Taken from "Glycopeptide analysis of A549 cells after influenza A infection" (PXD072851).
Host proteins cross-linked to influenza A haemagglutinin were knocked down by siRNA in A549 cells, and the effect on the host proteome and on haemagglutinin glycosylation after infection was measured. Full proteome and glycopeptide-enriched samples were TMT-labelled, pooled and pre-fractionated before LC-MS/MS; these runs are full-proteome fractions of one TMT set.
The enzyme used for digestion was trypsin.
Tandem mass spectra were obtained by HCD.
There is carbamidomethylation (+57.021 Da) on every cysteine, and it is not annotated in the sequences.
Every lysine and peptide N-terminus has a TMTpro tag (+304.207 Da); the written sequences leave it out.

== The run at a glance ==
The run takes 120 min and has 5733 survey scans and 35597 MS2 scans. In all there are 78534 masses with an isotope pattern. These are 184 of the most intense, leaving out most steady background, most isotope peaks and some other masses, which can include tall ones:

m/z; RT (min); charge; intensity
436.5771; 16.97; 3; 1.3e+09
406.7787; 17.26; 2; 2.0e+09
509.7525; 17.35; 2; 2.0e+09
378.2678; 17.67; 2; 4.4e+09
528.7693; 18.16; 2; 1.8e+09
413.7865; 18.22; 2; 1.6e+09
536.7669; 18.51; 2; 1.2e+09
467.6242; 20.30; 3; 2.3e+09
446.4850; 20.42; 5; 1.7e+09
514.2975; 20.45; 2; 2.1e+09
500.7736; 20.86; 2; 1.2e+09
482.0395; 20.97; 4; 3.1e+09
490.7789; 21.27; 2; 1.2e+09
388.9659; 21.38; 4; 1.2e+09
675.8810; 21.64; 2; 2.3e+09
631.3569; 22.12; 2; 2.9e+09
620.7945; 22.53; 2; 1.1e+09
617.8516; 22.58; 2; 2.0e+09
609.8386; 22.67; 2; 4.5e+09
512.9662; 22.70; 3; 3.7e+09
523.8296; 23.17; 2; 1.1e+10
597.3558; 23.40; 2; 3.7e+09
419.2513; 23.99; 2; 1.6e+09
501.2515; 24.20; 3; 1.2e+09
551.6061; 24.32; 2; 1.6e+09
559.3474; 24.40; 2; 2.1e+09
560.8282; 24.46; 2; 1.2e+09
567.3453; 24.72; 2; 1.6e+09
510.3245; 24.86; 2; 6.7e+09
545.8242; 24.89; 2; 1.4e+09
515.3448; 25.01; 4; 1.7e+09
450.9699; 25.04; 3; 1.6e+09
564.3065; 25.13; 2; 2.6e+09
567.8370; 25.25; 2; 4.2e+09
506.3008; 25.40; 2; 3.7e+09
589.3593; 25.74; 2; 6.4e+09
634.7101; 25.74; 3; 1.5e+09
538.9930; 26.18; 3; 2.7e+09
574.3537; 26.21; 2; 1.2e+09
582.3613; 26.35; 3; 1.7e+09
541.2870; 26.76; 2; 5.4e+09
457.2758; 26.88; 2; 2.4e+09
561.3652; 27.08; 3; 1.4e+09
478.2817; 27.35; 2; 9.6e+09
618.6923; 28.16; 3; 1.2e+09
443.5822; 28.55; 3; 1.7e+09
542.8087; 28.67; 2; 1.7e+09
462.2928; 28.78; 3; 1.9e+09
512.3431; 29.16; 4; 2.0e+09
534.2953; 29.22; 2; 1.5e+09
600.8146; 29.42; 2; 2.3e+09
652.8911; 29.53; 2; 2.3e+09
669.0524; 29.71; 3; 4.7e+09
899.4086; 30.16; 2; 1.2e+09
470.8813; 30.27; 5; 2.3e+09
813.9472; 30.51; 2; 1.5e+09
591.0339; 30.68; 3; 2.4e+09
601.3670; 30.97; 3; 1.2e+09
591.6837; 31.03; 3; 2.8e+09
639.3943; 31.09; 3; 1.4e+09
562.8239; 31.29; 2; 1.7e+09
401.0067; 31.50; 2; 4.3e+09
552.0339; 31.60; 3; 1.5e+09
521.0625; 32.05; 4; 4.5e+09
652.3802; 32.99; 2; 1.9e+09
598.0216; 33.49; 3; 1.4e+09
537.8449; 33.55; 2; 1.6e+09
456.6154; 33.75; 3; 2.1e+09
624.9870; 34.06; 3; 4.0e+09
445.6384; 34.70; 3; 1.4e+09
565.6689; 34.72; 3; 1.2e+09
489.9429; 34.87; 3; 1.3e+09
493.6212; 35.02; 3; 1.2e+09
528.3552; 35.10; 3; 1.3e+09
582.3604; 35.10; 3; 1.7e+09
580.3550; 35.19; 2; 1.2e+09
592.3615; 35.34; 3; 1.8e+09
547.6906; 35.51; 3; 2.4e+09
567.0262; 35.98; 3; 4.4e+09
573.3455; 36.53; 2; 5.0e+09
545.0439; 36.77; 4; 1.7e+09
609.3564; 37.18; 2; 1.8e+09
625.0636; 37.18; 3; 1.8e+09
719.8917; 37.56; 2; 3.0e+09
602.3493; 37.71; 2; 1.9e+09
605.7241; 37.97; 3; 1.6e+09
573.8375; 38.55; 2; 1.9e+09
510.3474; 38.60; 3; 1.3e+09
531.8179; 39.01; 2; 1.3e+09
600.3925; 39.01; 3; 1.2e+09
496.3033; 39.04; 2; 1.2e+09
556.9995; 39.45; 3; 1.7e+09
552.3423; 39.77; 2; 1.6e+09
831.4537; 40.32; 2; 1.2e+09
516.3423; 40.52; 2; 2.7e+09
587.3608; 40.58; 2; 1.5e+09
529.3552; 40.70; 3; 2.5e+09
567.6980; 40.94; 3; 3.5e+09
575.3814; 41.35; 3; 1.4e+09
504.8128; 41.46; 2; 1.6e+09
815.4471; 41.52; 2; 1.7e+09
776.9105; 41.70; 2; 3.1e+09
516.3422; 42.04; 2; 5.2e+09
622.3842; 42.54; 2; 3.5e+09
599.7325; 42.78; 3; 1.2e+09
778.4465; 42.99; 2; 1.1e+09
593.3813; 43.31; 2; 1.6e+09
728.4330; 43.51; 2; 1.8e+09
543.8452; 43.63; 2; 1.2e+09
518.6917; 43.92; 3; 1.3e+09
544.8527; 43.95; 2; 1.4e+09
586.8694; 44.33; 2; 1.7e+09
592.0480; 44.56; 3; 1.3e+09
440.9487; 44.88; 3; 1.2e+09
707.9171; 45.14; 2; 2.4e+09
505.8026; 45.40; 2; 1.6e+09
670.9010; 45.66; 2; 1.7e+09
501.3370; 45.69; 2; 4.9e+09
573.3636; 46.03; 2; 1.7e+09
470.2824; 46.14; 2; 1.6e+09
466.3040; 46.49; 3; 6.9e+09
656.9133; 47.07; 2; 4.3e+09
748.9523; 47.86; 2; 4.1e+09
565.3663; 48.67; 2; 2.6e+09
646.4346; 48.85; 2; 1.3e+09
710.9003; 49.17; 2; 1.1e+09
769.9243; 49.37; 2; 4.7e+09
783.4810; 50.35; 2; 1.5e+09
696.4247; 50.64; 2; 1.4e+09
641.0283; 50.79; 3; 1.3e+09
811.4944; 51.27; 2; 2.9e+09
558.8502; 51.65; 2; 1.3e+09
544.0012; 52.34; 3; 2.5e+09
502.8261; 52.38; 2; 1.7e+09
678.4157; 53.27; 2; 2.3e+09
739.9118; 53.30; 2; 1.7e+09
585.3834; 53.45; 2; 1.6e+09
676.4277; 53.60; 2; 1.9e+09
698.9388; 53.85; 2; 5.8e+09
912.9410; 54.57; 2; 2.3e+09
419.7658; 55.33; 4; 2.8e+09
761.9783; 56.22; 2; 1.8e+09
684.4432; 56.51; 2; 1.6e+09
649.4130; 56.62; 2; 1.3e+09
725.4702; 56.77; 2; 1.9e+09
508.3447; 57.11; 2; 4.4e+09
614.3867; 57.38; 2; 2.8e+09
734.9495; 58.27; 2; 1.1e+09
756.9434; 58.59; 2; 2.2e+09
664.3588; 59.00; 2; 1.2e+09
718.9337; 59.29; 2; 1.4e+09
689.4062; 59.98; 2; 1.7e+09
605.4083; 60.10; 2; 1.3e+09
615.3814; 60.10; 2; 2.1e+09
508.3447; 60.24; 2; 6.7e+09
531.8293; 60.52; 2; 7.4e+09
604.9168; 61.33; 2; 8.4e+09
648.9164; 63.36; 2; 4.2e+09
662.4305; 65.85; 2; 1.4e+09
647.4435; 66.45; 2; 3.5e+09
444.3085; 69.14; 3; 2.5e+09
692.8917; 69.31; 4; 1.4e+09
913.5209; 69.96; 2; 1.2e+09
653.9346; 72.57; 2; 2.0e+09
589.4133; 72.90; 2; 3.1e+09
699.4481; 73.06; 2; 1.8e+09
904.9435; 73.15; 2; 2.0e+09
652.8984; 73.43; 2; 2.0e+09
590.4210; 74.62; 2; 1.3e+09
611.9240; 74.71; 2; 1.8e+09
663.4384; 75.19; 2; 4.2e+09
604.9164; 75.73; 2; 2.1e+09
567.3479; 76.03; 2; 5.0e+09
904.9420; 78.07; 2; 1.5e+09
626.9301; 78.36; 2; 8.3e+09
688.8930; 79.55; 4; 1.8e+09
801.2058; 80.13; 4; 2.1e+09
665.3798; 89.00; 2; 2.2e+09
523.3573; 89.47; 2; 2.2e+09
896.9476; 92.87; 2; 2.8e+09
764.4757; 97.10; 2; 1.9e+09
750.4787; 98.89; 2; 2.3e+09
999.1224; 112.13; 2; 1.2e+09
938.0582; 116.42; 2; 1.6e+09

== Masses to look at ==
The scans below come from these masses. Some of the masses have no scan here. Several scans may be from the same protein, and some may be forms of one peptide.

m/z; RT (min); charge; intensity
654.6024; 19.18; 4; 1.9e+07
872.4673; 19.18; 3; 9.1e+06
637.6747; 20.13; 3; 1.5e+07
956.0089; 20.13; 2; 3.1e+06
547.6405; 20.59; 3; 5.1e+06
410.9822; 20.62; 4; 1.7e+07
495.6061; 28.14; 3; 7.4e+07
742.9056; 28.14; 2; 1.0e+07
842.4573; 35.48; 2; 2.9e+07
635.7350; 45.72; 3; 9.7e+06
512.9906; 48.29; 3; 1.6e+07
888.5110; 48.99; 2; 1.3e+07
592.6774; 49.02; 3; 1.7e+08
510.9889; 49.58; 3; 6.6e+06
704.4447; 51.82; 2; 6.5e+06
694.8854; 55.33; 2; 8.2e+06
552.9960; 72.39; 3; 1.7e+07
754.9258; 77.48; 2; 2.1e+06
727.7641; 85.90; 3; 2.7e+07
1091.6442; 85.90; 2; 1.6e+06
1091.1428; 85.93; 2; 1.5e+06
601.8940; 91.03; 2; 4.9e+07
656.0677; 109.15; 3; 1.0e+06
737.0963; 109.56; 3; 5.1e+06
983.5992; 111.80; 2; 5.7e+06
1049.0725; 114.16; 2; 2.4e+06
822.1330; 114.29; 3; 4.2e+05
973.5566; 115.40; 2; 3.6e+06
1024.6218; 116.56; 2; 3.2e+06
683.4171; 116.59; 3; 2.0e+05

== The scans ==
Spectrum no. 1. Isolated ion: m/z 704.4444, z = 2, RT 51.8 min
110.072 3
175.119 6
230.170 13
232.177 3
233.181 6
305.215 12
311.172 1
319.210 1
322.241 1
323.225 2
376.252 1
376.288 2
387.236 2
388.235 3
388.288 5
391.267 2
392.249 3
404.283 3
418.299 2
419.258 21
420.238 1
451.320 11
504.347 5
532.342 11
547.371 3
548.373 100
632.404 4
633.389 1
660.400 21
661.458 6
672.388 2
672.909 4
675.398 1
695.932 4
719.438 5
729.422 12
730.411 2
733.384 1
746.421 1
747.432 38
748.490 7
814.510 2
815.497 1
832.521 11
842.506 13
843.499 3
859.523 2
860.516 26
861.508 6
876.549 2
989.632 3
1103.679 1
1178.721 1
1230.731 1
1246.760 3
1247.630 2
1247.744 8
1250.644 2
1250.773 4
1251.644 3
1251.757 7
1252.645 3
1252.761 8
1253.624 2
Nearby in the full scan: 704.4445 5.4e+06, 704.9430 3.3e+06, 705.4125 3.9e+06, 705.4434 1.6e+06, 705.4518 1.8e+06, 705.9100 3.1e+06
Rank 1: NLQSIPK
Confidence: confident
Could also be: n/a
Source protein: Transmembrane protein 94 (TMEM94, Q12767)
What each peak is: 548.373 -> y(2); 747.432 -> b(4); 860.516 -> b(5); 660.400 -> b(3); 419.258 -> b(1); 842.506 -> b(5)-H2O; 729.422 -> b(4)-H2O; 305.215 -> tag ion; 532.342 -> b(2); 451.320 -> y(1); 832.521 -> a(5); 748.490 -> y(4); 661.458 -> y(3); 504.347 -> a(2); 719.438 -> a(4); 695.932 -> precursor-NH3++; 632.404 -> a(3); 989.632 -> y(6); 876.549 -> y(5); 730.411 -> b(4)-NH3; 859.523 -> y(5)-NH3; 391.267 -> a(1)

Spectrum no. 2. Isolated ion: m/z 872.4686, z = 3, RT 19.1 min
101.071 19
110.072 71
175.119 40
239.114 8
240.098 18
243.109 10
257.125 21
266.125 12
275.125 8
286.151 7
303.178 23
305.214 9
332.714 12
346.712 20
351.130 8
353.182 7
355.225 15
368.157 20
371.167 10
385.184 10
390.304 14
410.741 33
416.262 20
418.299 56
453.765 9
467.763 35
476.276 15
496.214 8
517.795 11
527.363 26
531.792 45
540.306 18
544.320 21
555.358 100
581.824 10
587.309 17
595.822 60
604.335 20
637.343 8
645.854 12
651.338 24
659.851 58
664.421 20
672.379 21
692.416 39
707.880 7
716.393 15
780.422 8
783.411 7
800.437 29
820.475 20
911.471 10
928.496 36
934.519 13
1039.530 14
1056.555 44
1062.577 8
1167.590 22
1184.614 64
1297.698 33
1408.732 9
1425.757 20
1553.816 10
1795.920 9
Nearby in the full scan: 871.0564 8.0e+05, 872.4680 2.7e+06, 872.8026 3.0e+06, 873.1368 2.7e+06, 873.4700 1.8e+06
Rank 1: LHHQNQQQIQQQQQQLQR
Confidence: confident
Could also be: n/a
Source protein: Mediator of RNA polymerase II transcription subunit 15 (MED15, Q96RN5)
What each peak is: 555.358 -> b(2); 110.072 -> imm. H; 1184.614 -> y(9); 595.822 -> b(7)++; 659.851 -> b(8)++; 418.299 -> b(1); 531.792 -> b(6)++; 1056.555 -> y(8); 175.119 -> y(1); 692.416 -> b(3); 928.496 -> y(7); 467.763 -> b(5)++; 1297.698 -> y(10); 410.741 -> b(4)++; 800.437 -> y(6); 527.363 -> a(2); 651.338 -> b(8)-NH3++; 303.178 -> y(2); 1167.590 -> y(9)-NH3; 257.125 -> internal QQ; 544.320 -> y(4); 672.379 -> y(5); 1425.757 -> y(11); 416.262 -> y(3); 346.712 -> b(3)++; 820.475 -> b(4); 664.421 -> a(3); 101.071 -> imm. Q; 587.309 -> b(7)-NH3++; 716.393 -> b(9)++; 1039.530 -> y(8)-NH3; 390.304 -> a(1); 934.519 -> b(5); 266.125 -> internal HQ; 385.184 -> internal QQQ; 911.471 -> y(7)-NH3; 1553.816 -> y(12); 371.167 -> internal QNQ; 243.109 -> internal QN; 1408.732 -> y(11)-NH3; 1795.920 -> y(14); 305.214 -> tag ion; 780.422 -> b(10)++; 1062.577 -> b(6); 275.125 -> internal HH; 707.880 -> b(9)-NH3++; 286.151 -> y(2)-NH3; 783.411 -> y(6)-NH3

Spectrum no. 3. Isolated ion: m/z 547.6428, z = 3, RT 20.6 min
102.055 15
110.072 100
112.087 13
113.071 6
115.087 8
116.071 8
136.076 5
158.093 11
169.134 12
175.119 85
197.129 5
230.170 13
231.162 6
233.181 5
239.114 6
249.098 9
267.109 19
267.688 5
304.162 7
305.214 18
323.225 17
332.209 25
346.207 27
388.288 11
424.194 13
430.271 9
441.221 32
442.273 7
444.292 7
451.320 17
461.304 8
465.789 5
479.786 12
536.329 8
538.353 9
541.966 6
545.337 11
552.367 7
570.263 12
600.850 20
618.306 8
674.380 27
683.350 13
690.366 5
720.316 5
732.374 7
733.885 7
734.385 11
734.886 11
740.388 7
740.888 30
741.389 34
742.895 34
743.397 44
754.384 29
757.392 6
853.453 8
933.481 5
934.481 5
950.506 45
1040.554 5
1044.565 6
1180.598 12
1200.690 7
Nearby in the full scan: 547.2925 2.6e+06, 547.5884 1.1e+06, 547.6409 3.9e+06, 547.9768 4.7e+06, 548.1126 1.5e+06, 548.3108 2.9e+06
Rank 1: RTEPVALEHER
Confidence: confident
Could also be: n/a
Source protein: Lysophosphatidylserine lipase ABHD12 (ABHD12, Q8N2K0)
What each peak is: 110.072 -> imm. H; 175.119 -> y(1); 950.506 -> y(8); 441.221 -> y(3); 754.384 -> y(6); 346.207 -> b(3)++; 674.380 -> b(3)-NH3; 600.850 -> b(8)++; 267.109 -> internal EH; 305.214 -> tag ion; 102.055 -> imm. E; 424.194 -> y(3)-NH3; 683.350 -> y(5); 112.087 -> imm. R-NH3; 570.263 -> y(4); 169.134 -> internal PV-CO; 479.786 -> b(6)++; 1180.598 -> y(10); 545.337 -> b(2)-NH3; 158.093 -> y(1)-NH3; 249.098 -> internal EH-H2O; 536.329 -> b(7)++; 853.453 -> y(7); 1200.690 -> b(8); 304.162 -> y(2); 541.966 -> precursor-NH3+++; 231.162 -> b(1)++; 239.114 -> internal EH-CO; 934.481 -> y(8)-NH3 M+1; 933.481 -> y(8)-NH3; 197.129 -> internal PV

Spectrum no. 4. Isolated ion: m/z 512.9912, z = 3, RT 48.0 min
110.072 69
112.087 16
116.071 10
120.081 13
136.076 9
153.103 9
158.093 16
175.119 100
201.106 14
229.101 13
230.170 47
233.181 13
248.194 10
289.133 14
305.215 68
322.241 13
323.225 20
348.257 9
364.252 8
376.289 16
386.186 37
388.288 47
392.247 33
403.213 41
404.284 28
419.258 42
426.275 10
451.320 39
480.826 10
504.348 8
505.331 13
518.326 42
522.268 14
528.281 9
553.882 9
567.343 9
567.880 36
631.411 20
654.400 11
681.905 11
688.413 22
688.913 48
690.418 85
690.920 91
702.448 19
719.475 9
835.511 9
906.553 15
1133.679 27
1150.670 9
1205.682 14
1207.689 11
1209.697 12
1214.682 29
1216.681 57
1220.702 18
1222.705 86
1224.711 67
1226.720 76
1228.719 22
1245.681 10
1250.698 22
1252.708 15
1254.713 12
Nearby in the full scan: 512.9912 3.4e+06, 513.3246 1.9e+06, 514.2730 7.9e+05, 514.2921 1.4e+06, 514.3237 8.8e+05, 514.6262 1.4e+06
Rank 1: VNLAKPMR
Confidence: confident
Could also be: n/a
Source protein: Peptidyl-prolyl cis-trans isomerase E (PPIE, Q9UNP9)
What each peak is: 175.119 -> y(1); 305.215 -> tag ion; 518.326 -> b(2); 403.213 -> y(3); 386.186 -> y(3)-NH3; 567.880 -> b(5)++; 404.284 -> b(1); 1133.679 -> y(7); 631.411 -> b(3); 702.448 -> b(4); 112.087 -> imm. R-NH3; 158.093 -> y(1)-NH3; 376.289 -> a(1); 906.553 -> y(5); 289.133 -> y(2)-NH3; 835.511 -> y(4); 567.343 -> y(7)++

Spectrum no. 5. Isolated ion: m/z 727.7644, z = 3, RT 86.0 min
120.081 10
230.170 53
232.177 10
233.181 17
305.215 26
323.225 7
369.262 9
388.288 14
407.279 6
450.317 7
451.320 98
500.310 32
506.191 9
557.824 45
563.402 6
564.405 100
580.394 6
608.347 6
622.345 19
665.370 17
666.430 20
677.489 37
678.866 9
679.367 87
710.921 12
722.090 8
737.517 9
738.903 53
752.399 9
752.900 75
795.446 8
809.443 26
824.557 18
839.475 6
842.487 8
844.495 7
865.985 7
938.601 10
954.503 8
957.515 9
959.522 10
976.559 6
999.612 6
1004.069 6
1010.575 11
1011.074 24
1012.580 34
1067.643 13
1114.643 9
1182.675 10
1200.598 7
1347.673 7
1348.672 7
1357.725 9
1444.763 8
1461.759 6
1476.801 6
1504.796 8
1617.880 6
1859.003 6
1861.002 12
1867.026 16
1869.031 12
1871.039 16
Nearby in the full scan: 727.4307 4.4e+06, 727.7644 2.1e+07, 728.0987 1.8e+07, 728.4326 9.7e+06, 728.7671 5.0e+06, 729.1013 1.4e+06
Rank 1: KFDDENFILK
Confidence: confident
Could also be: n/a
Source protein: Peptidyl-prolyl cis-trans isomerase E (PPIE, Q9UNP9)
What each peak is: 564.405 -> y(2); 451.320 -> y(1); 679.367 -> b(6)++; 752.900 -> b(7)++; 557.824 -> b(4)++; 677.489 -> y(3); 500.310 -> b(3)++; 305.215 -> tag ion; 809.443 -> b(8)++; 622.345 -> b(5)++; 824.557 -> y(4); 1067.643 -> y(6); 938.601 -> y(5); 120.081 -> imm. F; 1182.675 -> y(7); 1357.725 -> b(6); 1114.643 -> b(4); 506.191 -> internal DENF; 369.262 -> b(1)++; 737.517 -> b(1); 1504.796 -> b(7); 1444.763 -> y(9); 722.090 -> precursor-NH3+++; 865.985 -> b(9)++; 1617.880 -> b(8); 999.612 -> b(3); 1476.801 -> a(7)

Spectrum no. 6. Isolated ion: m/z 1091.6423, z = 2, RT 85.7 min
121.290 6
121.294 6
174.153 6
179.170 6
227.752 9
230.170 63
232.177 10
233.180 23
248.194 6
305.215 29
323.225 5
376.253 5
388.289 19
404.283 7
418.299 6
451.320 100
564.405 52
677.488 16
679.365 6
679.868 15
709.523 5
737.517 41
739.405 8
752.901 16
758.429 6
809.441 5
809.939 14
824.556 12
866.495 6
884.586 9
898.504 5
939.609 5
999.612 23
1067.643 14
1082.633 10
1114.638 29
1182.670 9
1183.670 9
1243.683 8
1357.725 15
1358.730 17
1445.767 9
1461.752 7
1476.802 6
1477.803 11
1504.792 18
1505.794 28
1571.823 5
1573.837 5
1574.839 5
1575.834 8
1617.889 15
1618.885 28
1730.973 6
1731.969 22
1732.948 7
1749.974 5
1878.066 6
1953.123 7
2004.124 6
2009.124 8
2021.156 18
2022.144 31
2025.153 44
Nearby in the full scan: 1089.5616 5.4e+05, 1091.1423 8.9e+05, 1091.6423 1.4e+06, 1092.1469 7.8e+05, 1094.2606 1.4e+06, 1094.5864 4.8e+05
Rank 1: KFDDENFILK picked at isotope +1
Confidence: confident
Could also be: n/a
Source protein: Peptidyl-prolyl cis-trans isomerase E (PPIE, Q9UNP9)
What each peak is: 451.320 -> y(1); 564.405 -> y(2); 737.517 -> b(1); 305.215 -> tag ion; 1114.638 -> b(4); 1505.794 -> b(7) M+1; 1618.885 -> b(8) M+1; 999.612 -> b(3); 1731.969 -> b(9) M+1; 1504.792 -> b(7); 1358.730 -> b(6) M+1; 677.488 -> y(3); 752.901 -> b(7)++; 1357.725 -> b(6); 1617.889 -> b(8); 679.868 -> b(6)++ M+1; 809.939 -> b(8)++ M+1; 1067.643 -> y(6); 824.556 -> y(4); 1477.803 -> a(7) M+1; 1082.633 -> precursor-NH3++; 1183.670 -> y(7) M+1; 884.586 -> b(2); 1182.670 -> y(7); 1243.683 -> b(5); 1476.802 -> a(7); 1730.973 -> b(9); 679.365 -> b(6)++; 709.523 -> a(1); 809.441 -> b(8)++

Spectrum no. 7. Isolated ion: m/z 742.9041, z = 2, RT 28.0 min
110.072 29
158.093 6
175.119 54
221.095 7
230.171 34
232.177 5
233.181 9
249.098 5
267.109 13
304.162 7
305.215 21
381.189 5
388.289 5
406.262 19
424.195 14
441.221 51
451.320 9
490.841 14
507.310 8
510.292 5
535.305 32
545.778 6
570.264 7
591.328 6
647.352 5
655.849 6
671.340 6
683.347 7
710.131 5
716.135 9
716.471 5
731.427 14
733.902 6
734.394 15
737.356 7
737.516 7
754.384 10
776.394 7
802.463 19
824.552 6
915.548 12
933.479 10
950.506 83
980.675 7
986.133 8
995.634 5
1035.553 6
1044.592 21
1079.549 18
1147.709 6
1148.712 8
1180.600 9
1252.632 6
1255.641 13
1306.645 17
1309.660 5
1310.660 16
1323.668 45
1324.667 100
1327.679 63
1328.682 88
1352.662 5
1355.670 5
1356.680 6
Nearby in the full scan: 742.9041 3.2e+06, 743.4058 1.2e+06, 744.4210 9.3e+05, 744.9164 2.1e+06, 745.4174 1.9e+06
Relative to scan 3, the neutral mass is about 156.11 Da lighter. The peaks in common include scan 3's y(1), y(2), y(3), y(4), y(5), y(6) and y(8). Moved by the same mass: scan 3's b(8) to 1044.592 (b(7) here).
Rank 1: TEPVALEHER
Confidence: confident
Could also be: n/a
Source protein: Lysophosphatidylserine lipase ABHD12 (ABHD12, Q8N2K0)
What each peak is: 950.506 -> y(8); 175.119 -> y(1); 441.221 -> y(3); 535.305 -> b(2); 110.072 -> imm. H; 1044.592 -> b(7); 305.215 -> tag ion; 802.463 -> b(5); 406.262 -> b(1); 1079.549 -> y(9); 734.394 -> precursor-NH3++; 424.195 -> y(3)-NH3; 731.427 -> b(4); 267.109 -> internal EH; 915.548 -> b(6); 933.479 -> y(8)-NH3; 754.384 -> y(6); 507.310 -> a(2); 683.347 -> y(5); 304.162 -> y(2); 737.356 -> y(6)-NH3; 570.264 -> y(4); 591.328 -> b(8)++; 733.902 -> precursor-H2O++; 158.093 -> y(1)-NH3; 655.849 -> b(9)++; 647.352 -> internal PVALEH; 249.098 -> internal EH-H2O; 510.292 -> internal PVALE

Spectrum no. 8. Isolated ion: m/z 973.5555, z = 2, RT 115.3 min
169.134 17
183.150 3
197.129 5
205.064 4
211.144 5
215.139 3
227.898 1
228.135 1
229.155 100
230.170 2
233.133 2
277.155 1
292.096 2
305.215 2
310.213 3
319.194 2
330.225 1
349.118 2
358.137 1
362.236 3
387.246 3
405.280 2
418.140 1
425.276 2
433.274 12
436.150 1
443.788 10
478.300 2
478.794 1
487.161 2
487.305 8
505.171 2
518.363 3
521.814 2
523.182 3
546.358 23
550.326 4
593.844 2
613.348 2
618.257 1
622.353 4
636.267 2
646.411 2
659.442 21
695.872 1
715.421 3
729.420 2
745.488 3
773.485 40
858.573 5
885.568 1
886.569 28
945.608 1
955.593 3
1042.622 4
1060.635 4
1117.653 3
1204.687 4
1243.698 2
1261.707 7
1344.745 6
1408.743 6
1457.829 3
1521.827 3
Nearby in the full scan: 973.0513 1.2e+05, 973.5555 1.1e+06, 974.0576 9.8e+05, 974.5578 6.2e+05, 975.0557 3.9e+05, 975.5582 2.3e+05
Rank 1: GAILNISSGSGM[+15.9949]LPVPL
Confidence: confident
Could also be: n/a
Source protein: Very-long-chain 3-oxoacyl-CoA reductase (HSD17B12, Q53GQ0)
What each peak is: 229.155 -> y(2); 773.485 -> b(5); 886.569 -> b(6); 546.358 -> b(3); 659.442 -> b(4); 169.134 -> internal PV-CO; 433.274 -> b(2); 1261.707 -> b(11); 1408.743 -> b(12); 1344.745 -> b(12)-CH4SO; 858.573 -> a(6); 211.144 -> y(2)-H2O; 197.129 -> internal PV; 1204.687 -> b(10); 1060.635 -> b(8); 1042.622 -> b(8)-H2O; 205.064 -> internal GM[+15.9949]; 1457.829 -> b(13)-CH4SO; 518.363 -> a(3); 1117.653 -> b(9); 362.236 -> b(1); 1521.827 -> b(13); 310.213 -> y(3)-H2O; 745.488 -> a(5); 955.593 -> b(7)-H2O; 1243.698 -> b(11)-H2O; 349.118 -> internal GSGM[+15.9949]; 425.276 -> y(4); 292.096 -> internal SGM[+15.9949]; 405.280 -> a(2); 305.215 -> tag ion; 228.135 -> internal LN

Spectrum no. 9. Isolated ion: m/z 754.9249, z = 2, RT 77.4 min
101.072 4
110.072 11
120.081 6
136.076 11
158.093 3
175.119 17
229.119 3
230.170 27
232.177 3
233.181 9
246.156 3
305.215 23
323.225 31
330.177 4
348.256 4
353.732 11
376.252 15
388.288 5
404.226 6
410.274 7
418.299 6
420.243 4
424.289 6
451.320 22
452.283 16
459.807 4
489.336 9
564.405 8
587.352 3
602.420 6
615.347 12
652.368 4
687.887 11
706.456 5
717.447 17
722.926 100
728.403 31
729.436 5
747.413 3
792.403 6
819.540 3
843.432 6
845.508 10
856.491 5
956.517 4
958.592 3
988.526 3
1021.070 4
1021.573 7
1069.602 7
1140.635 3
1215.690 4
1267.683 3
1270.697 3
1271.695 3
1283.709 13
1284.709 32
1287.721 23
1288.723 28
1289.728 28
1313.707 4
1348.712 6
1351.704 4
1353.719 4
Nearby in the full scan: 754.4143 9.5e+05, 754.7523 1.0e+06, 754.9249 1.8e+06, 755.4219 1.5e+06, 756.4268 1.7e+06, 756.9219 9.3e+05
Rank 1: ALLDQLM[+15.9949]GTAR
Confidence: confident
Could also be: n/a
Source protein: Putative RNA-binding protein Luc7-like 1 (LUC7L, Q9NQ29)
What each peak is: 722.926 -> precursor-CH4SO++; 728.403 -> y(7)-CH4SO; 305.215 -> tag ion; 175.119 -> y(1); 717.447 -> b(4); 376.252 -> b(1); 845.508 -> b(5); 489.336 -> b(2); 1069.602 -> y(10)-CH4SO; 792.403 -> y(7); 404.226 -> y(4); 602.420 -> b(3); 843.432 -> y(8)-CH4SO; 956.517 -> y(9)-CH4SO; 330.177 -> y(3)-NH3; 348.256 -> a(1); 101.072 -> imm. Q; 958.592 -> b(6); 246.156 -> y(2); 158.093 -> y(1)-NH3

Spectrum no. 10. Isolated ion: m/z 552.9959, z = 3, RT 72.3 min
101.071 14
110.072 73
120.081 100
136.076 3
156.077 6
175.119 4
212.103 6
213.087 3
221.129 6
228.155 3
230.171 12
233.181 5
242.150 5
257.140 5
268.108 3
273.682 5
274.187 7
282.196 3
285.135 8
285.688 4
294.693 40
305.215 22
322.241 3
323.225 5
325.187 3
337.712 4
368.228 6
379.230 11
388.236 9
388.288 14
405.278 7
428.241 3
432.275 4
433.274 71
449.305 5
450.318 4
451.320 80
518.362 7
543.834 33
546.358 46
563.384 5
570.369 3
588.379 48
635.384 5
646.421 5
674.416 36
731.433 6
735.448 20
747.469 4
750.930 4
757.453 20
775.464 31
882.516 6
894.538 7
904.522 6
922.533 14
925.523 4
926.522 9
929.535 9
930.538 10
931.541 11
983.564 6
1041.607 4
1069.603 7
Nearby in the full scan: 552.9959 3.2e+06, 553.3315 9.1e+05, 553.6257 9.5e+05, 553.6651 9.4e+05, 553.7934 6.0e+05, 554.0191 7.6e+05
Rank 1: QLQTFFHK
Confidence: possible
Could also be: QIQTFFHK (possible)
These differ only by I and L, which have the same mass.
Source protein: Acyl-coenzyme A thioesterase 1 (ACOT1, Q86TX2) (or a close relative)
What each peak is (top candidate): 120.081 -> imm. F; 451.320 -> y(1); 110.072 -> imm. H; 433.274 -> b(1); 588.379 -> y(2); 546.358 -> b(2); 294.693 -> y(2)++; 674.416 -> b(3); 775.464 -> b(4); 305.215 -> tag ion; 757.453 -> b(4)-H2O; 735.448 -> y(3); 101.071 -> imm. Q; 922.533 -> b(5); 285.135 -> internal FH; 405.278 -> a(1); 1069.603 -> b(6); 518.362 -> a(2); 894.538 -> a(5); 368.228 -> y(3)++; 882.516 -> y(4); 904.522 -> b(5)-H2O; 983.564 -> y(5); 257.140 -> internal FH-CO; 242.150 -> internal LQ; 646.421 -> a(3); 1041.607 -> a(6); 747.469 -> a(4); 570.369 -> y(2)-H2O

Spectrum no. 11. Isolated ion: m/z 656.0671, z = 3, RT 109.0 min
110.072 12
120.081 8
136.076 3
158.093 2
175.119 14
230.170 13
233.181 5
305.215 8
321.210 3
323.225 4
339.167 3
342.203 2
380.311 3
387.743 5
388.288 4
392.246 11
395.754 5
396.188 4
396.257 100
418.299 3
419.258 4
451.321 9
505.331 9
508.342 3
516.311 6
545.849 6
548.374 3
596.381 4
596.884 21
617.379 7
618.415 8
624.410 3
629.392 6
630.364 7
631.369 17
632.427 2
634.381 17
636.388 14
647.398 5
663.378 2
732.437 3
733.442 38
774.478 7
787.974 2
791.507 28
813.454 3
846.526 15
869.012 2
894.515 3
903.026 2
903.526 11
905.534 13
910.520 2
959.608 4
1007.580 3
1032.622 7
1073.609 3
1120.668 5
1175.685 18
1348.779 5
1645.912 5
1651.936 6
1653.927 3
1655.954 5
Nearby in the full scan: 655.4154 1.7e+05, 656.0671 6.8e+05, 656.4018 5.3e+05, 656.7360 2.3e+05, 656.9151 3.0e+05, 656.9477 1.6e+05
Rank 1: SLLDILTDPSKR
Confidence: confident
Could also be: n/a
Source protein: Mediator of RNA polymerase II transcription subunit 15 (MED15, Q96RN5)
What each peak is: 396.257 -> y(4)++; 733.442 -> b(4); 791.507 -> y(4); 1175.685 -> b(8); 846.526 -> b(5); 175.119 -> y(1); 392.246 -> b(1); 505.331 -> b(2); 305.215 -> tag ion; 618.415 -> b(3); 774.478 -> y(4)-NH3; 617.379 -> y(8)++; 1348.779 -> y(9); 387.743 -> y(4)-NH3++; 1120.668 -> y(7); 959.608 -> b(6); 1007.580 -> y(6); 787.974 -> y(11)++; 158.093 -> y(1)-NH3; 342.203 -> internal LLD

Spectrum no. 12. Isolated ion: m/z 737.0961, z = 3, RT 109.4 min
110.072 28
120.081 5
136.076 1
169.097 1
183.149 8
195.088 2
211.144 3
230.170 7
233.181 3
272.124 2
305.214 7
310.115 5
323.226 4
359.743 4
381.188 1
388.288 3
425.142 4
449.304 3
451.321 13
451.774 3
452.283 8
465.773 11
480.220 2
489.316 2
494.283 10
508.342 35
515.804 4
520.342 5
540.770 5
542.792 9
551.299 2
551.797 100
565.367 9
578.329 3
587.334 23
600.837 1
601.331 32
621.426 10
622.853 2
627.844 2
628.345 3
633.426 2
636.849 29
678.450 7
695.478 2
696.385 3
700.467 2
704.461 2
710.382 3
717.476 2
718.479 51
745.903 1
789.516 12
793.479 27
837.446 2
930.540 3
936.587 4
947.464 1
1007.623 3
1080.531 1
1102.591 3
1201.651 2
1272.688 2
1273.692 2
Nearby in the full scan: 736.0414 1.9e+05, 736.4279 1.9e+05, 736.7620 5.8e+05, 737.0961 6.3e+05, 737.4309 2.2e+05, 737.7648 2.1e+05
Rank 1: FLLDHGDVAFAPLGK picked at isotope +1
Confidence: confident
Could also be: n/a
Source protein: TATA box-binding protein-associated factor RNA polymerase I subunit C (TAF1C, Q15572)
What each peak is: 551.797 -> b(7)++; 718.479 -> y(4); 508.342 -> y(2); 601.331 -> b(8)++; 636.849 -> b(9)++; 110.072 -> imm. H; 793.479 -> b(4); 451.321 -> y(1); 789.516 -> y(5); 465.773 -> b(5)++; 621.426 -> y(3); 494.283 -> b(6)++; 565.367 -> b(2); 542.792 -> b(7)-H2O++; 183.149 -> internal PL-CO; 452.283 -> b(1); 305.214 -> tag ion; 678.450 -> b(3); 310.115 -> internal DHG; 120.081 -> imm. F; 359.743 -> y(4)++; 936.587 -> y(6); 425.142 -> internal DHGD; 930.540 -> b(5); 1102.591 -> b(7); 1007.623 -> y(7); 710.382 -> b(10)++; 628.345 -> b(9)-H2O++ M+1; 211.144 -> internal PL; 1273.692 -> b(9) M+1; 627.844 -> b(9)-H2O++; 700.467 -> y(4)-H2O; 195.088 -> internal HG; 1272.688 -> b(9); 272.124 -> internal GDV; 1201.651 -> b(8); 169.097 -> internal AP; 745.903 -> b(11)++

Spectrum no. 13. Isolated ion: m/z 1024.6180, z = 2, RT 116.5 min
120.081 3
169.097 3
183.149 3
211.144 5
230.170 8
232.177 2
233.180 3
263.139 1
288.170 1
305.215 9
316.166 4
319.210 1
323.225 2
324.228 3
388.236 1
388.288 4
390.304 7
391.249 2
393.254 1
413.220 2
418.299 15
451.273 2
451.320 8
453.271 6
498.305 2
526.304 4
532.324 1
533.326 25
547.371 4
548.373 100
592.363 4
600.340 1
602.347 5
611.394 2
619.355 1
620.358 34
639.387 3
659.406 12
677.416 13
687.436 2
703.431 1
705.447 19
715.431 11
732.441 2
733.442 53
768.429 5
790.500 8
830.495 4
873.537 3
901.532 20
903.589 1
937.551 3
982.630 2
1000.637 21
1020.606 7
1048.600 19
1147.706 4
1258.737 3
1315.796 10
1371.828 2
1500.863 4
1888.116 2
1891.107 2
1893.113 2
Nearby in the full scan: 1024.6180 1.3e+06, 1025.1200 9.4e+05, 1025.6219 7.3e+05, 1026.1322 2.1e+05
Rank 1: IDSLPAFPLLEPK
Confidence: confident
Could also be: n/a
Source protein: TATA box-binding protein-associated factor RNA polymerase I subunit C (TAF1C, Q15572)
What each peak is: 548.373 -> y(2); 733.442 -> b(4); 620.358 -> b(3); 533.326 -> b(2); 1000.637 -> y(6); 901.532 -> b(6); 705.447 -> a(4); 1048.600 -> b(7); 418.299 -> b(1); 677.416 -> y(3); 659.406 -> y(3)-H2O; 715.431 -> b(4)-H2O; 1315.796 -> y(9); 305.215 -> tag ion; 451.320 -> y(1); 790.500 -> y(4); 390.304 -> a(1); 1020.606 -> a(7); 453.271 -> internal PLLE; 602.347 -> b(3)-H2O; 211.144 -> internal LP; 592.363 -> a(3); 316.166 -> internal PAF; 1500.863 -> b(11); 830.495 -> b(5); 526.304 -> internal PAFPL; 1147.706 -> y(7); 1258.737 -> b(9); 169.097 -> internal PA; 639.387 -> internal PAFPLL; 324.228 -> internal PLL; 183.149 -> internal LP-CO; 120.081 -> imm. F; 873.537 -> a(6); 982.630 -> y(6)-H2O; 1371.828 -> b(10); 413.220 -> internal PAFP; 903.589 -> y(5)

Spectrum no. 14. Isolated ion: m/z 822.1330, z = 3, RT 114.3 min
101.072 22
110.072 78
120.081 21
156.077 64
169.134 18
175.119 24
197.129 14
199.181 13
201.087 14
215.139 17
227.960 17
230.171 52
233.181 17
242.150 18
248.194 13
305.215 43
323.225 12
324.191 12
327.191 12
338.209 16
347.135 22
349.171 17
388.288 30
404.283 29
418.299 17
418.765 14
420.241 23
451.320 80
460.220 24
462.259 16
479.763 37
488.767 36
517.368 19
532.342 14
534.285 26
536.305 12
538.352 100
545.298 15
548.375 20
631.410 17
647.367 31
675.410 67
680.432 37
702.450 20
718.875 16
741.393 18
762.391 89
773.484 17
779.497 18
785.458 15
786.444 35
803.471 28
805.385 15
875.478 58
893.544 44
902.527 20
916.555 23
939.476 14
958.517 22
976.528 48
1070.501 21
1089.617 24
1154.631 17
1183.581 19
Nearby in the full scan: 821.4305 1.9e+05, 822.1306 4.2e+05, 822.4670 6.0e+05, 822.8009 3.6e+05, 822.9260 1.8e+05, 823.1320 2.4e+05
Rank 1: VLYVGGLAEEVDDKVLH
Confidence: likely
Could also be: n/a
Source protein: Peptidyl-prolyl cis-trans isomerase E (PPIE, Q9UNP9), if the peptide is right
What each peak is: 110.072 -> imm. H; 156.077 -> y(1); 893.544 -> b(6); 305.215 -> tag ion; 680.432 -> b(3); 404.283 -> b(1); 1089.617 -> b(15)-H2O++; 517.368 -> b(2); 779.497 -> b(4)

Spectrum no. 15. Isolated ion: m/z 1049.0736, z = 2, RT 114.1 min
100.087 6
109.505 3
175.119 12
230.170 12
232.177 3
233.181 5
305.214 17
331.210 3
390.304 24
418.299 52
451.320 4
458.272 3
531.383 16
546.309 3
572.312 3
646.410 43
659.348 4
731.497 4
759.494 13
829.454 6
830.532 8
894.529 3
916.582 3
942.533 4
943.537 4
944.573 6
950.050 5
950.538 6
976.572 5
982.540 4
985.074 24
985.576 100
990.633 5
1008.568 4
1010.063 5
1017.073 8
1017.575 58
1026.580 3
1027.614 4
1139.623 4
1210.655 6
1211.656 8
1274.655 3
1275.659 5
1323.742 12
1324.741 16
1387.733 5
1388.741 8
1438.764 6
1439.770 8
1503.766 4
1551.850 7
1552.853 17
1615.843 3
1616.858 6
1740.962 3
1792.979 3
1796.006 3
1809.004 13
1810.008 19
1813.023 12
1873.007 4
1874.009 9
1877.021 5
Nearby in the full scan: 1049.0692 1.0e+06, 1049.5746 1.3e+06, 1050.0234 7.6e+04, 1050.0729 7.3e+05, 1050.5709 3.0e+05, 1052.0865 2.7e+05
Rank 1: ILDIANM[+15.9949]LGLSNTVM[+15.9949]R
Confidence: probable
Could also be: n/a
Source protein: Golgi SNAP receptor complex member 2 (GOSR2, O14653)
What each peak is: 418.299 -> b(1); 646.410 -> b(3); 390.304 -> a(1); 305.214 -> tag ion; 531.383 -> b(2); 759.494 -> b(4); 175.119 -> y(1); 1017.073 -> precursor-CH4SO++; 830.532 -> b(5); 1388.741 -> y(13)-CH4SO M+1; 1616.858 -> y(15)-CH4SO M+1; 829.454 -> y(8)-CH4SO; 944.573 -> b(6); 1387.733 -> y(13)-CH4SO; 1275.659 -> y(12)-CH4SO M+1; 1027.614 -> b(7)-CH4SO; 659.348 -> y(6)-CH4SO; 731.497 -> a(4); 943.537 -> y(9)-CH4SO M+1; 942.533 -> y(9)-CH4SO; 1615.843 -> y(15)-CH4SO; 1274.655 -> y(12)-CH4SO; 916.582 -> a(6); 458.272 -> y(4)-CH4SO; 572.312 -> y(5)-CH4SO

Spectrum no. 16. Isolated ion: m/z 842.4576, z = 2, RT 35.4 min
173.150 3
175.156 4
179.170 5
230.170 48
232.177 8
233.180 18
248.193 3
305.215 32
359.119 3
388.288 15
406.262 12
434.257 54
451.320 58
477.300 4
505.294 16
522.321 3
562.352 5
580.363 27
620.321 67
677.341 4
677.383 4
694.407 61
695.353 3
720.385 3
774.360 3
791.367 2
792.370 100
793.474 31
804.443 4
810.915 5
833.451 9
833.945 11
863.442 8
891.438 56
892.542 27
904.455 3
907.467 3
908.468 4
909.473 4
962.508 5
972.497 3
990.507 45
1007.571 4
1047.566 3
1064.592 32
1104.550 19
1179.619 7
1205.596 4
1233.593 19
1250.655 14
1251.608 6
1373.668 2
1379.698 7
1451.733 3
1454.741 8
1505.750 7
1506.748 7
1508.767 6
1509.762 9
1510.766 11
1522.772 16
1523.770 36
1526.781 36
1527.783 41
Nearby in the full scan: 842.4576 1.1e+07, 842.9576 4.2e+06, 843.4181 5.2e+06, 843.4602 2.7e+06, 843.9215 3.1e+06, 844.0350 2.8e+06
Rank 1: EADGDVVNEK
Confidence: confident
Could also be: n/a
Source protein: Arginine/serine-rich protein PNISR (PNISR, Q8TF01)
What each peak is: 792.370 -> b(5); 620.321 -> b(3); 694.407 -> y(3); 451.320 -> y(1); 891.438 -> b(6); 434.257 -> b(1); 990.507 -> b(7); 305.215 -> tag ion; 1064.592 -> y(7); 793.474 -> y(4); 580.363 -> y(2); 892.542 -> y(5); 1104.550 -> b(8); 1233.593 -> b(9); 505.294 -> b(2); 1250.655 -> y(9); 406.262 -> a(1); 833.945 -> precursor-NH3++; 833.451 -> precursor-H2O++; 863.442 -> a(6); 1179.619 -> y(8); 962.508 -> a(7); 562.352 -> y(2)-H2O; 677.341 -> b(4); 477.300 -> a(2); 1007.571 -> y(6); 1205.596 -> a(9); 677.383 -> y(3)-NH3; 774.360 -> b(5)-H2O; 1047.566 -> y(7)-NH3; 359.119 -> internal ADGD; 972.497 -> b(7)-H2O

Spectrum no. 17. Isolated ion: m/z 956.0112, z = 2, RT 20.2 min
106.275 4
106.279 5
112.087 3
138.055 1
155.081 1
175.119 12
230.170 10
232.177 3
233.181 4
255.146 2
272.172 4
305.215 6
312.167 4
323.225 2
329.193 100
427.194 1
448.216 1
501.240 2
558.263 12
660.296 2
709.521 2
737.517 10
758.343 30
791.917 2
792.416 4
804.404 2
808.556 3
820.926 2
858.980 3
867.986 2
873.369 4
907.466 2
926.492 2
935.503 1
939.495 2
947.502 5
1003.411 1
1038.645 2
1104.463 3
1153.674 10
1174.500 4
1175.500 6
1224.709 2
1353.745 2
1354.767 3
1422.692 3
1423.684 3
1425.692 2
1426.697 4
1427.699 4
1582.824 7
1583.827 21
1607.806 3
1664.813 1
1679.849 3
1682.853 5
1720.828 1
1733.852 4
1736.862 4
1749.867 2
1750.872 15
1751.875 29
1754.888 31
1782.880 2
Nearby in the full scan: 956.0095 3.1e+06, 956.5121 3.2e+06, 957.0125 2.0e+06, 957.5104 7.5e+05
Rank 1: KATEDAEGGDGPR
Confidence: confident
Could also be: n/a
Source protein: Arginine/serine-rich protein PNISR (PNISR, Q8TF01)
What each peak is: 329.193 -> y(3); 758.343 -> y(8); 558.263 -> y(6); 175.119 -> y(1); 1153.674 -> b(5); 737.517 -> b(1); 1582.824 -> b(10); 1175.500 -> y(12) M+1; 305.215 -> tag ion; 947.502 -> precursor-NH3++; 1174.500 -> y(12); 873.369 -> y(9); 312.167 -> y(3)-NH3; 272.172 -> y(2); 808.556 -> b(2); 112.087 -> imm. R-NH3; 255.146 -> y(2)-NH3; 1038.645 -> b(4); 791.917 -> b(10)++; 709.521 -> a(1); 1353.745 -> b(7); 1224.709 -> b(6); 501.240 -> y(5); 427.194 -> y(4)-NH3; 155.081 -> internal GP

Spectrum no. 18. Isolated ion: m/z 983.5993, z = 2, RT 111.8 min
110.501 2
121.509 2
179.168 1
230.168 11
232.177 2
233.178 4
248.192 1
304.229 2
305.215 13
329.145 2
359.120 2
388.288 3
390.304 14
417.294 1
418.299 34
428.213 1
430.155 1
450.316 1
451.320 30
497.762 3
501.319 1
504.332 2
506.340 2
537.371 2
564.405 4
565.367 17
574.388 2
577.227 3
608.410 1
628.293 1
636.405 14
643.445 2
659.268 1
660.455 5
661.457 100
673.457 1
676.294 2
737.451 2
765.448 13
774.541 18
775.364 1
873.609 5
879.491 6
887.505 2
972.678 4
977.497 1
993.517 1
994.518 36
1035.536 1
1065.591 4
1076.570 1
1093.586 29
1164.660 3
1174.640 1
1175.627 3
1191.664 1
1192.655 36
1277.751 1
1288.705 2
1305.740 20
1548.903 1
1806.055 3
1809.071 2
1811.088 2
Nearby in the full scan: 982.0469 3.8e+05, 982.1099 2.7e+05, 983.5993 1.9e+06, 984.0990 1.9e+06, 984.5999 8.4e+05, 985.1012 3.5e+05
Rank 1: IFAENDVVIPLK
Confidence: confident
Could also be: n/a
Source protein: Carboxymethylenebutenolidase homolog (CMBL, Q96DG6)
What each peak is: 661.457 -> y(3); 1192.655 -> b(8); 994.518 -> b(6); 418.299 -> b(1); 451.320 -> y(1); 1093.586 -> b(7); 1305.740 -> b(9); 774.541 -> y(4); 565.367 -> b(2); 636.405 -> b(3); 390.304 -> a(1); 305.215 -> tag ion; 765.448 -> b(4); 879.491 -> b(5); 873.609 -> y(5); 564.405 -> y(2); 972.678 -> y(6); 1065.591 -> a(7); 1164.660 -> a(8); 1175.627 -> b(8)-NH3; 537.371 -> a(2); 329.145 -> internal NDV; 1288.705 -> b(9)-NH3; 359.120 -> internal END; 643.445 -> y(3)-H2O; 737.451 -> a(4); 1174.640 -> b(8)-H2O; 608.410 -> a(3); 1548.903 -> y(11); 1277.751 -> a(9); 977.497 -> b(6)-NH3; 428.213 -> internal NDVV; 430.155 -> internal AEND

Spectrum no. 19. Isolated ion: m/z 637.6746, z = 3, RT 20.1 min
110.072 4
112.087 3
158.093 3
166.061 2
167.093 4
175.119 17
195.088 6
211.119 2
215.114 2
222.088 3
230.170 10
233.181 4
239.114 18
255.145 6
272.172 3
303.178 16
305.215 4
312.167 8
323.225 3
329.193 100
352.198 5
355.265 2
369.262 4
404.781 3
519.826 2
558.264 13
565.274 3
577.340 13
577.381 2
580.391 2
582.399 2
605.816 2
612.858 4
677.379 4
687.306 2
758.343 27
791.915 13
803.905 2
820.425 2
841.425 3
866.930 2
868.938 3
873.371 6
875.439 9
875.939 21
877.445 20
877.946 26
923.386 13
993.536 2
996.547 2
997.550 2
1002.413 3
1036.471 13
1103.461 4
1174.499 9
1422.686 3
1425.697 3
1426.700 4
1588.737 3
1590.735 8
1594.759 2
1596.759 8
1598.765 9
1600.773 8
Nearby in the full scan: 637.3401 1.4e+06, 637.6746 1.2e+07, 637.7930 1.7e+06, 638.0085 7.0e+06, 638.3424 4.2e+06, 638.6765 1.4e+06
The same neutral mass as scan 17, at another charge and at about the same time. The peaks in common include scan 17's b(10)++, y(1), y(2), y(3), y(6), y(8), y(9) and y(12).
Rank 1: KATEDAEGGDGPR
Confidence: confident
Could also be: n/a
Source protein: Arginine/serine-rich protein PNISR (PNISR, Q8TF01)
What each peak is: 329.193 -> y(3); 758.343 -> y(8); 175.119 -> y(1); 558.264 -> y(6); 577.340 -> b(5)++; 791.915 -> b(10)++; 1174.499 -> y(12); 312.167 -> y(3)-NH3; 255.145 -> y(2)-NH3; 873.371 -> y(9); 1103.461 -> y(11); 677.379 -> b(7)++; 369.262 -> b(1)++; 305.215 -> tag ion; 612.858 -> b(6)++; 158.093 -> y(1)-NH3; 272.172 -> y(2); 1002.413 -> y(10); 112.087 -> imm. R-NH3; 404.781 -> b(2)++; 519.826 -> b(4)++; 687.306 -> y(7); 820.425 -> b(11)++

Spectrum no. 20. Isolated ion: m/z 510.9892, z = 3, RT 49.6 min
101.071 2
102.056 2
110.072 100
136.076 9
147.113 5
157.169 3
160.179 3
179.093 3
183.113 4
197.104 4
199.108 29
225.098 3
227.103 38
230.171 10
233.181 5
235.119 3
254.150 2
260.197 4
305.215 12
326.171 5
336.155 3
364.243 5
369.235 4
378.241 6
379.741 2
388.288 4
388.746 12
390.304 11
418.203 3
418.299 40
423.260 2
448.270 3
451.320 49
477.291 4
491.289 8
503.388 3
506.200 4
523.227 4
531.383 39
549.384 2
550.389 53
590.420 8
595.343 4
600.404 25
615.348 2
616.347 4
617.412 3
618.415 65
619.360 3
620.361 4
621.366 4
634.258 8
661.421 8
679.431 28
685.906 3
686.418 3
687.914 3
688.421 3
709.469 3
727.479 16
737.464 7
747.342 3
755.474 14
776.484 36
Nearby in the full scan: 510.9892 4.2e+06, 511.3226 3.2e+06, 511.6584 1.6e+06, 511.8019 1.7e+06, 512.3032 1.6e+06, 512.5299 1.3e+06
Rank 1: LLSHPEVK
Confidence: confident
Could also be: n/a
Source protein: Acyl-coenzyme A thioesterase 1 (ACOT1, Q86TX2) (or a close relative)
What each peak is: 110.072 -> imm. H; 618.415 -> b(3); 550.389 -> y(2); 451.320 -> y(1); 418.299 -> b(1); 531.383 -> b(2); 227.103 -> internal PE; 776.484 -> y(4); 199.108 -> internal PE-CO; 679.431 -> y(3); 600.404 -> b(3)-H2O; 727.479 -> a(4); 755.474 -> b(4); 388.746 -> y(4)++; 305.215 -> tag ion; 390.304 -> a(1); 590.420 -> a(3); 491.289 -> b(6)++; 661.421 -> y(3)-H2O; 737.464 -> b(4)-H2O; 378.241 -> b(4)++; 326.171 -> internal PEV; 197.104 -> internal SH-CO; 369.235 -> b(4)-H2O++; 225.098 -> internal SH; 503.388 -> a(2); 235.119 -> internal HP; 448.270 -> y(5)-H2O++; 102.056 -> imm. E; 379.741 -> y(4)-H2O++

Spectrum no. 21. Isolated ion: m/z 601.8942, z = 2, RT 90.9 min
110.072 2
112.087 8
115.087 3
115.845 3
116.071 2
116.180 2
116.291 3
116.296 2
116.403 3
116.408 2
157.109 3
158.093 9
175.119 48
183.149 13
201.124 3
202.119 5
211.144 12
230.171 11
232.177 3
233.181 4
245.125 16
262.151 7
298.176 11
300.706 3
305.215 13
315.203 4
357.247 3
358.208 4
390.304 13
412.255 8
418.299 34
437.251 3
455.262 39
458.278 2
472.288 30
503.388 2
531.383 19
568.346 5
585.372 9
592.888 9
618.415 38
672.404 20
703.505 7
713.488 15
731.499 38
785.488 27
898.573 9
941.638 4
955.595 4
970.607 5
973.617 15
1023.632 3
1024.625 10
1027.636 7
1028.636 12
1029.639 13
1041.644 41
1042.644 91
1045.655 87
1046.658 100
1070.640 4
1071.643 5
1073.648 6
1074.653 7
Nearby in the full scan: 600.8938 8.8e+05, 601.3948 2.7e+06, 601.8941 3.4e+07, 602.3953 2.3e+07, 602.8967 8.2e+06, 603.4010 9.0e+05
Rank 1: LISLPLSR
Confidence: confident
Could also be: n/a
Source protein: Chromatin accessibility complex protein 1 (CHRAC1, Q9NRG0)
What each peak is: 175.119 -> y(1); 455.262 -> y(4)-NH3; 731.499 -> b(4); 618.415 -> b(3); 418.299 -> b(1); 472.288 -> y(4); 785.488 -> y(7); 672.404 -> y(6); 531.383 -> b(2); 245.125 -> y(2)-NH3; 713.488 -> b(4)-H2O; 183.149 -> internal LP-CO; 390.304 -> a(1); 305.215 -> tag ion; 211.144 -> internal LP; 298.176 -> internal SLP; 585.372 -> y(5); 158.093 -> y(1)-NH3; 592.888 -> precursor-H2O++; 112.087 -> imm. R-NH3; 703.505 -> a(4); 262.151 -> y(2); 568.346 -> y(5)-NH3; 941.638 -> b(6); 358.208 -> y(3)-NH3; 201.124 -> internal IS; 157.109 -> y(1)-H2O; 503.388 -> a(2)

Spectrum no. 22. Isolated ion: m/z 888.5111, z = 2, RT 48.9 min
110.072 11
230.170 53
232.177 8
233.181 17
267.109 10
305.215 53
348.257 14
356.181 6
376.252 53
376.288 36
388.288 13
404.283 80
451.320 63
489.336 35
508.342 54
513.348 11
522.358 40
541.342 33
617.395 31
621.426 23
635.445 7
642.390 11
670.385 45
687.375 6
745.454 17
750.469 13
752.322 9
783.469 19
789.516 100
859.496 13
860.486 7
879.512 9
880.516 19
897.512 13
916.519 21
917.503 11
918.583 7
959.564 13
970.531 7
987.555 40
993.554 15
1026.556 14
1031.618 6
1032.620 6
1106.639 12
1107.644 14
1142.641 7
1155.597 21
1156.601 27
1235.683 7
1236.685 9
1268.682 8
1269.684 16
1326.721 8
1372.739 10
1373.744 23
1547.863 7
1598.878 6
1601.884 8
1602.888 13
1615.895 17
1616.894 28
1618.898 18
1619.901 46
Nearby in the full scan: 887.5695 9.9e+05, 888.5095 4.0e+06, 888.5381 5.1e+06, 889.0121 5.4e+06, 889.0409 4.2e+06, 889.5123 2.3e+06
Rank 1: VHELNEEIGK
Confidence: confident
Could also be: n/a
Source protein: Putative RNA-binding protein Luc7-like 1 (LUC7L, Q9NQ29) (or a close relative)
What each peak is: 404.283 -> b(1); 451.320 -> y(1); 508.342 -> y(2); 305.215 -> tag ion; 670.385 -> b(3); 376.288 -> a(1); 541.342 -> b(2); 1156.601 -> b(7) M+1; 621.426 -> y(3); 1155.597 -> b(7); 783.469 -> b(4); 993.554 -> y(6); 1107.644 -> y(7) M+1; 1026.556 -> b(6); 750.469 -> y(4); 897.512 -> b(5); 1106.639 -> y(7); 642.390 -> a(3); 110.072 -> imm. H; 513.348 -> a(2); 1372.739 -> y(9); 879.512 -> y(5); 1236.685 -> y(8) M+1; 1268.682 -> b(8); 1235.683 -> y(8)
Further peaks fit a co-eluting peptide: ALQQNGAPGIAK [z=2] - 489.336 -> b(2); 522.358 -> y(2); 617.395 -> b(3); 635.445 -> y(3); 745.454 -> b(4); 789.516 -> y(5); 859.496 -> b(5); 916.519 -> b(6); 987.555 -> b(7); 1031.618 -> y(8)

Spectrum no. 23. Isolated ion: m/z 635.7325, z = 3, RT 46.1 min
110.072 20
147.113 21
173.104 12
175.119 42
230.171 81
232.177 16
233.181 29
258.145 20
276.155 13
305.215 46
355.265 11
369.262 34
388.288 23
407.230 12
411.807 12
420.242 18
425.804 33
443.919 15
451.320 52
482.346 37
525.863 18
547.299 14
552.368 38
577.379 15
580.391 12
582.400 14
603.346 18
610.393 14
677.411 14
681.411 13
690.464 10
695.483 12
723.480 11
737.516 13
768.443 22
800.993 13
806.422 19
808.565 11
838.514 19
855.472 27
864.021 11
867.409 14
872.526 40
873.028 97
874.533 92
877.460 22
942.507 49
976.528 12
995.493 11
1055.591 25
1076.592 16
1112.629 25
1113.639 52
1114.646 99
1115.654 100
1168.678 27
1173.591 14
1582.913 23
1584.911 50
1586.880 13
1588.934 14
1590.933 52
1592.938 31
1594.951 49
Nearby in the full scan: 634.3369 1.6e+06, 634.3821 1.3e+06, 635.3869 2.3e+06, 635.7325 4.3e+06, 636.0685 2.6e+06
Rank 1: KLLSSSETK
Confidence: confident
Could also be: n/a
Source protein: Metastasis-associated protein MTA1 (MTA1, Q13330)
What each peak is: 451.320 -> y(1); 942.507 -> y(6); 305.215 -> tag ion; 552.368 -> y(2); 482.346 -> b(3)++; 369.262 -> b(1)++; 425.804 -> b(2)++; 855.472 -> y(5); 1168.678 -> y(8); 1055.591 -> y(7); 768.443 -> y(4); 525.863 -> b(4)++; 677.411 -> b(7)++; 681.411 -> y(3); 737.516 -> b(1)

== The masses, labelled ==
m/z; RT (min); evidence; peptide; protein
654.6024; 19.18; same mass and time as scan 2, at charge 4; LHHQNQQQIQQQQQQLQR; MED15
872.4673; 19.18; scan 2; LHHQNQQQIQQQQQQLQR; MED15
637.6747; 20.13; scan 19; KATEDAEGGDGPR; PNISR
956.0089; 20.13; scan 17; KATEDAEGGDGPR; PNISR
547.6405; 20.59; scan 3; RTEPVALEHER; ABHD12
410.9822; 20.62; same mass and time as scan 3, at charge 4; RTEPVALEHER; ABHD12
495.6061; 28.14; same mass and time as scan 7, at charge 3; TEPVALEHER; ABHD12
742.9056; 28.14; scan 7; TEPVALEHER; ABHD12
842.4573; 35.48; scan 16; EADGDVVNEK; PNISR
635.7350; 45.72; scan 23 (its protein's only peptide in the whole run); KLLSSSETK; MTA1 (rests on one peptide)
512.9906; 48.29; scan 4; VNLAKPMR; PPIE
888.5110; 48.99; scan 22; VHELNEEIGK; LUC7L (or a close relative)
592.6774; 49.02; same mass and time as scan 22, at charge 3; VHELNEEIGK; LUC7L (or a close relative)
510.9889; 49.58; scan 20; LLSHPEVK; ACOT1 (or a close relative)
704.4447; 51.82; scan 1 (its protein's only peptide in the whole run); NLQSIPK; TMEM94 (rests on one peptide)
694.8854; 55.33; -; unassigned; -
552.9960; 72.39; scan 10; QLQTFFHK (I or L uncertain); ACOT1 (or a close relative)
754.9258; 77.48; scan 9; ALLDQLM[+15.9949]GTAR; LUC7L
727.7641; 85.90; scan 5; KFDDENFILK; PPIE
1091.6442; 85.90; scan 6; KFDDENFILK picked at isotope +1; PPIE
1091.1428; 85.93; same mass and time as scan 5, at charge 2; KFDDENFILK; PPIE
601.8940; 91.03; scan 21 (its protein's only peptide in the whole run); LISLPLSR; CHRAC1 (rests on one peptide)
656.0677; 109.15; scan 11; SLLDILTDPSKR; MED15
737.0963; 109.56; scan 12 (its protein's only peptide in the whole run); FLLDHGDVAFAPLGK picked at isotope +1; TAF1C (rests on one peptide)
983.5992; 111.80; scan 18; IFAENDVVIPLK; CMBL
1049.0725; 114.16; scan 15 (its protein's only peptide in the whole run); ILDIANM[+15.9949]LGLSNTVM[+15.9949]R; GOSR2 (rests on one peptide)
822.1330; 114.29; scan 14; VLYVGGLAEEVDDKVLH (uncertain); PPIE, if the peptide is right
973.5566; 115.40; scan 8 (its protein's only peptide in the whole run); GAILNISSGSGM[+15.9949]LPVPL; HSD17B12 (rests on one peptide)
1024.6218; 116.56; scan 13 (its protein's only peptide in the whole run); IDSLPAFPLLEPK; TAF1C (rests on one peptide)
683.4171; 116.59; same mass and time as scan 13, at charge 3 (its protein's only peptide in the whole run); IDSLPAFPLLEPK; TAF1C (rests on one peptide)

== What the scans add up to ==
- Scans 2 and 11: 2 peptides of Mediator of RNA polymerase II transcription subunit 15 (MED15, Q96RN5). These scans cover residues 223-240 and 568-579 of its 788 residues.
- Scans 3 and 7: 2 peptides of Lysophosphatidylserine lipase ABHD12 (ABHD12, Q8N2K0). These scans cover residues 4-14 of its 398 residues.
- Scans 4, 5 and 6: 2 peptides of Peptidyl-prolyl cis-trans isomerase E (PPIE, Q9UNP9). These scans cover residues 79-86 and 218-227 of its 301 residues. Scan 14 may belong here too.
- Scans 9 and 22: 2 peptides of Putative RNA-binding protein Luc7-like 1 (LUC7L, Q9NQ29). These scans cover residues 9-19 and 126-135 of its 371 residues. 1 of the peptides could also come from a close relative.
- Scans 10 and 20: 2 peptides of Acyl-coenzyme A thioesterase 1 (ACOT1, Q86TX2). These scans cover residues 215-222 and 401-408 of its 421 residues. Each could also come from a close relative.
- Scans 12 and 13: 2 peptides of TATA box-binding protein-associated factor RNA polymerase I subunit C (TAF1C, Q15572). These scans cover residues 110-124 and 540-552 of its 869 residues.
- Scans 16, 17 and 19: 2 peptides of Arginine/serine-rich protein PNISR (PNISR, Q8TF01). These scans cover residues 269-281 and 473-482 of its 805 residues.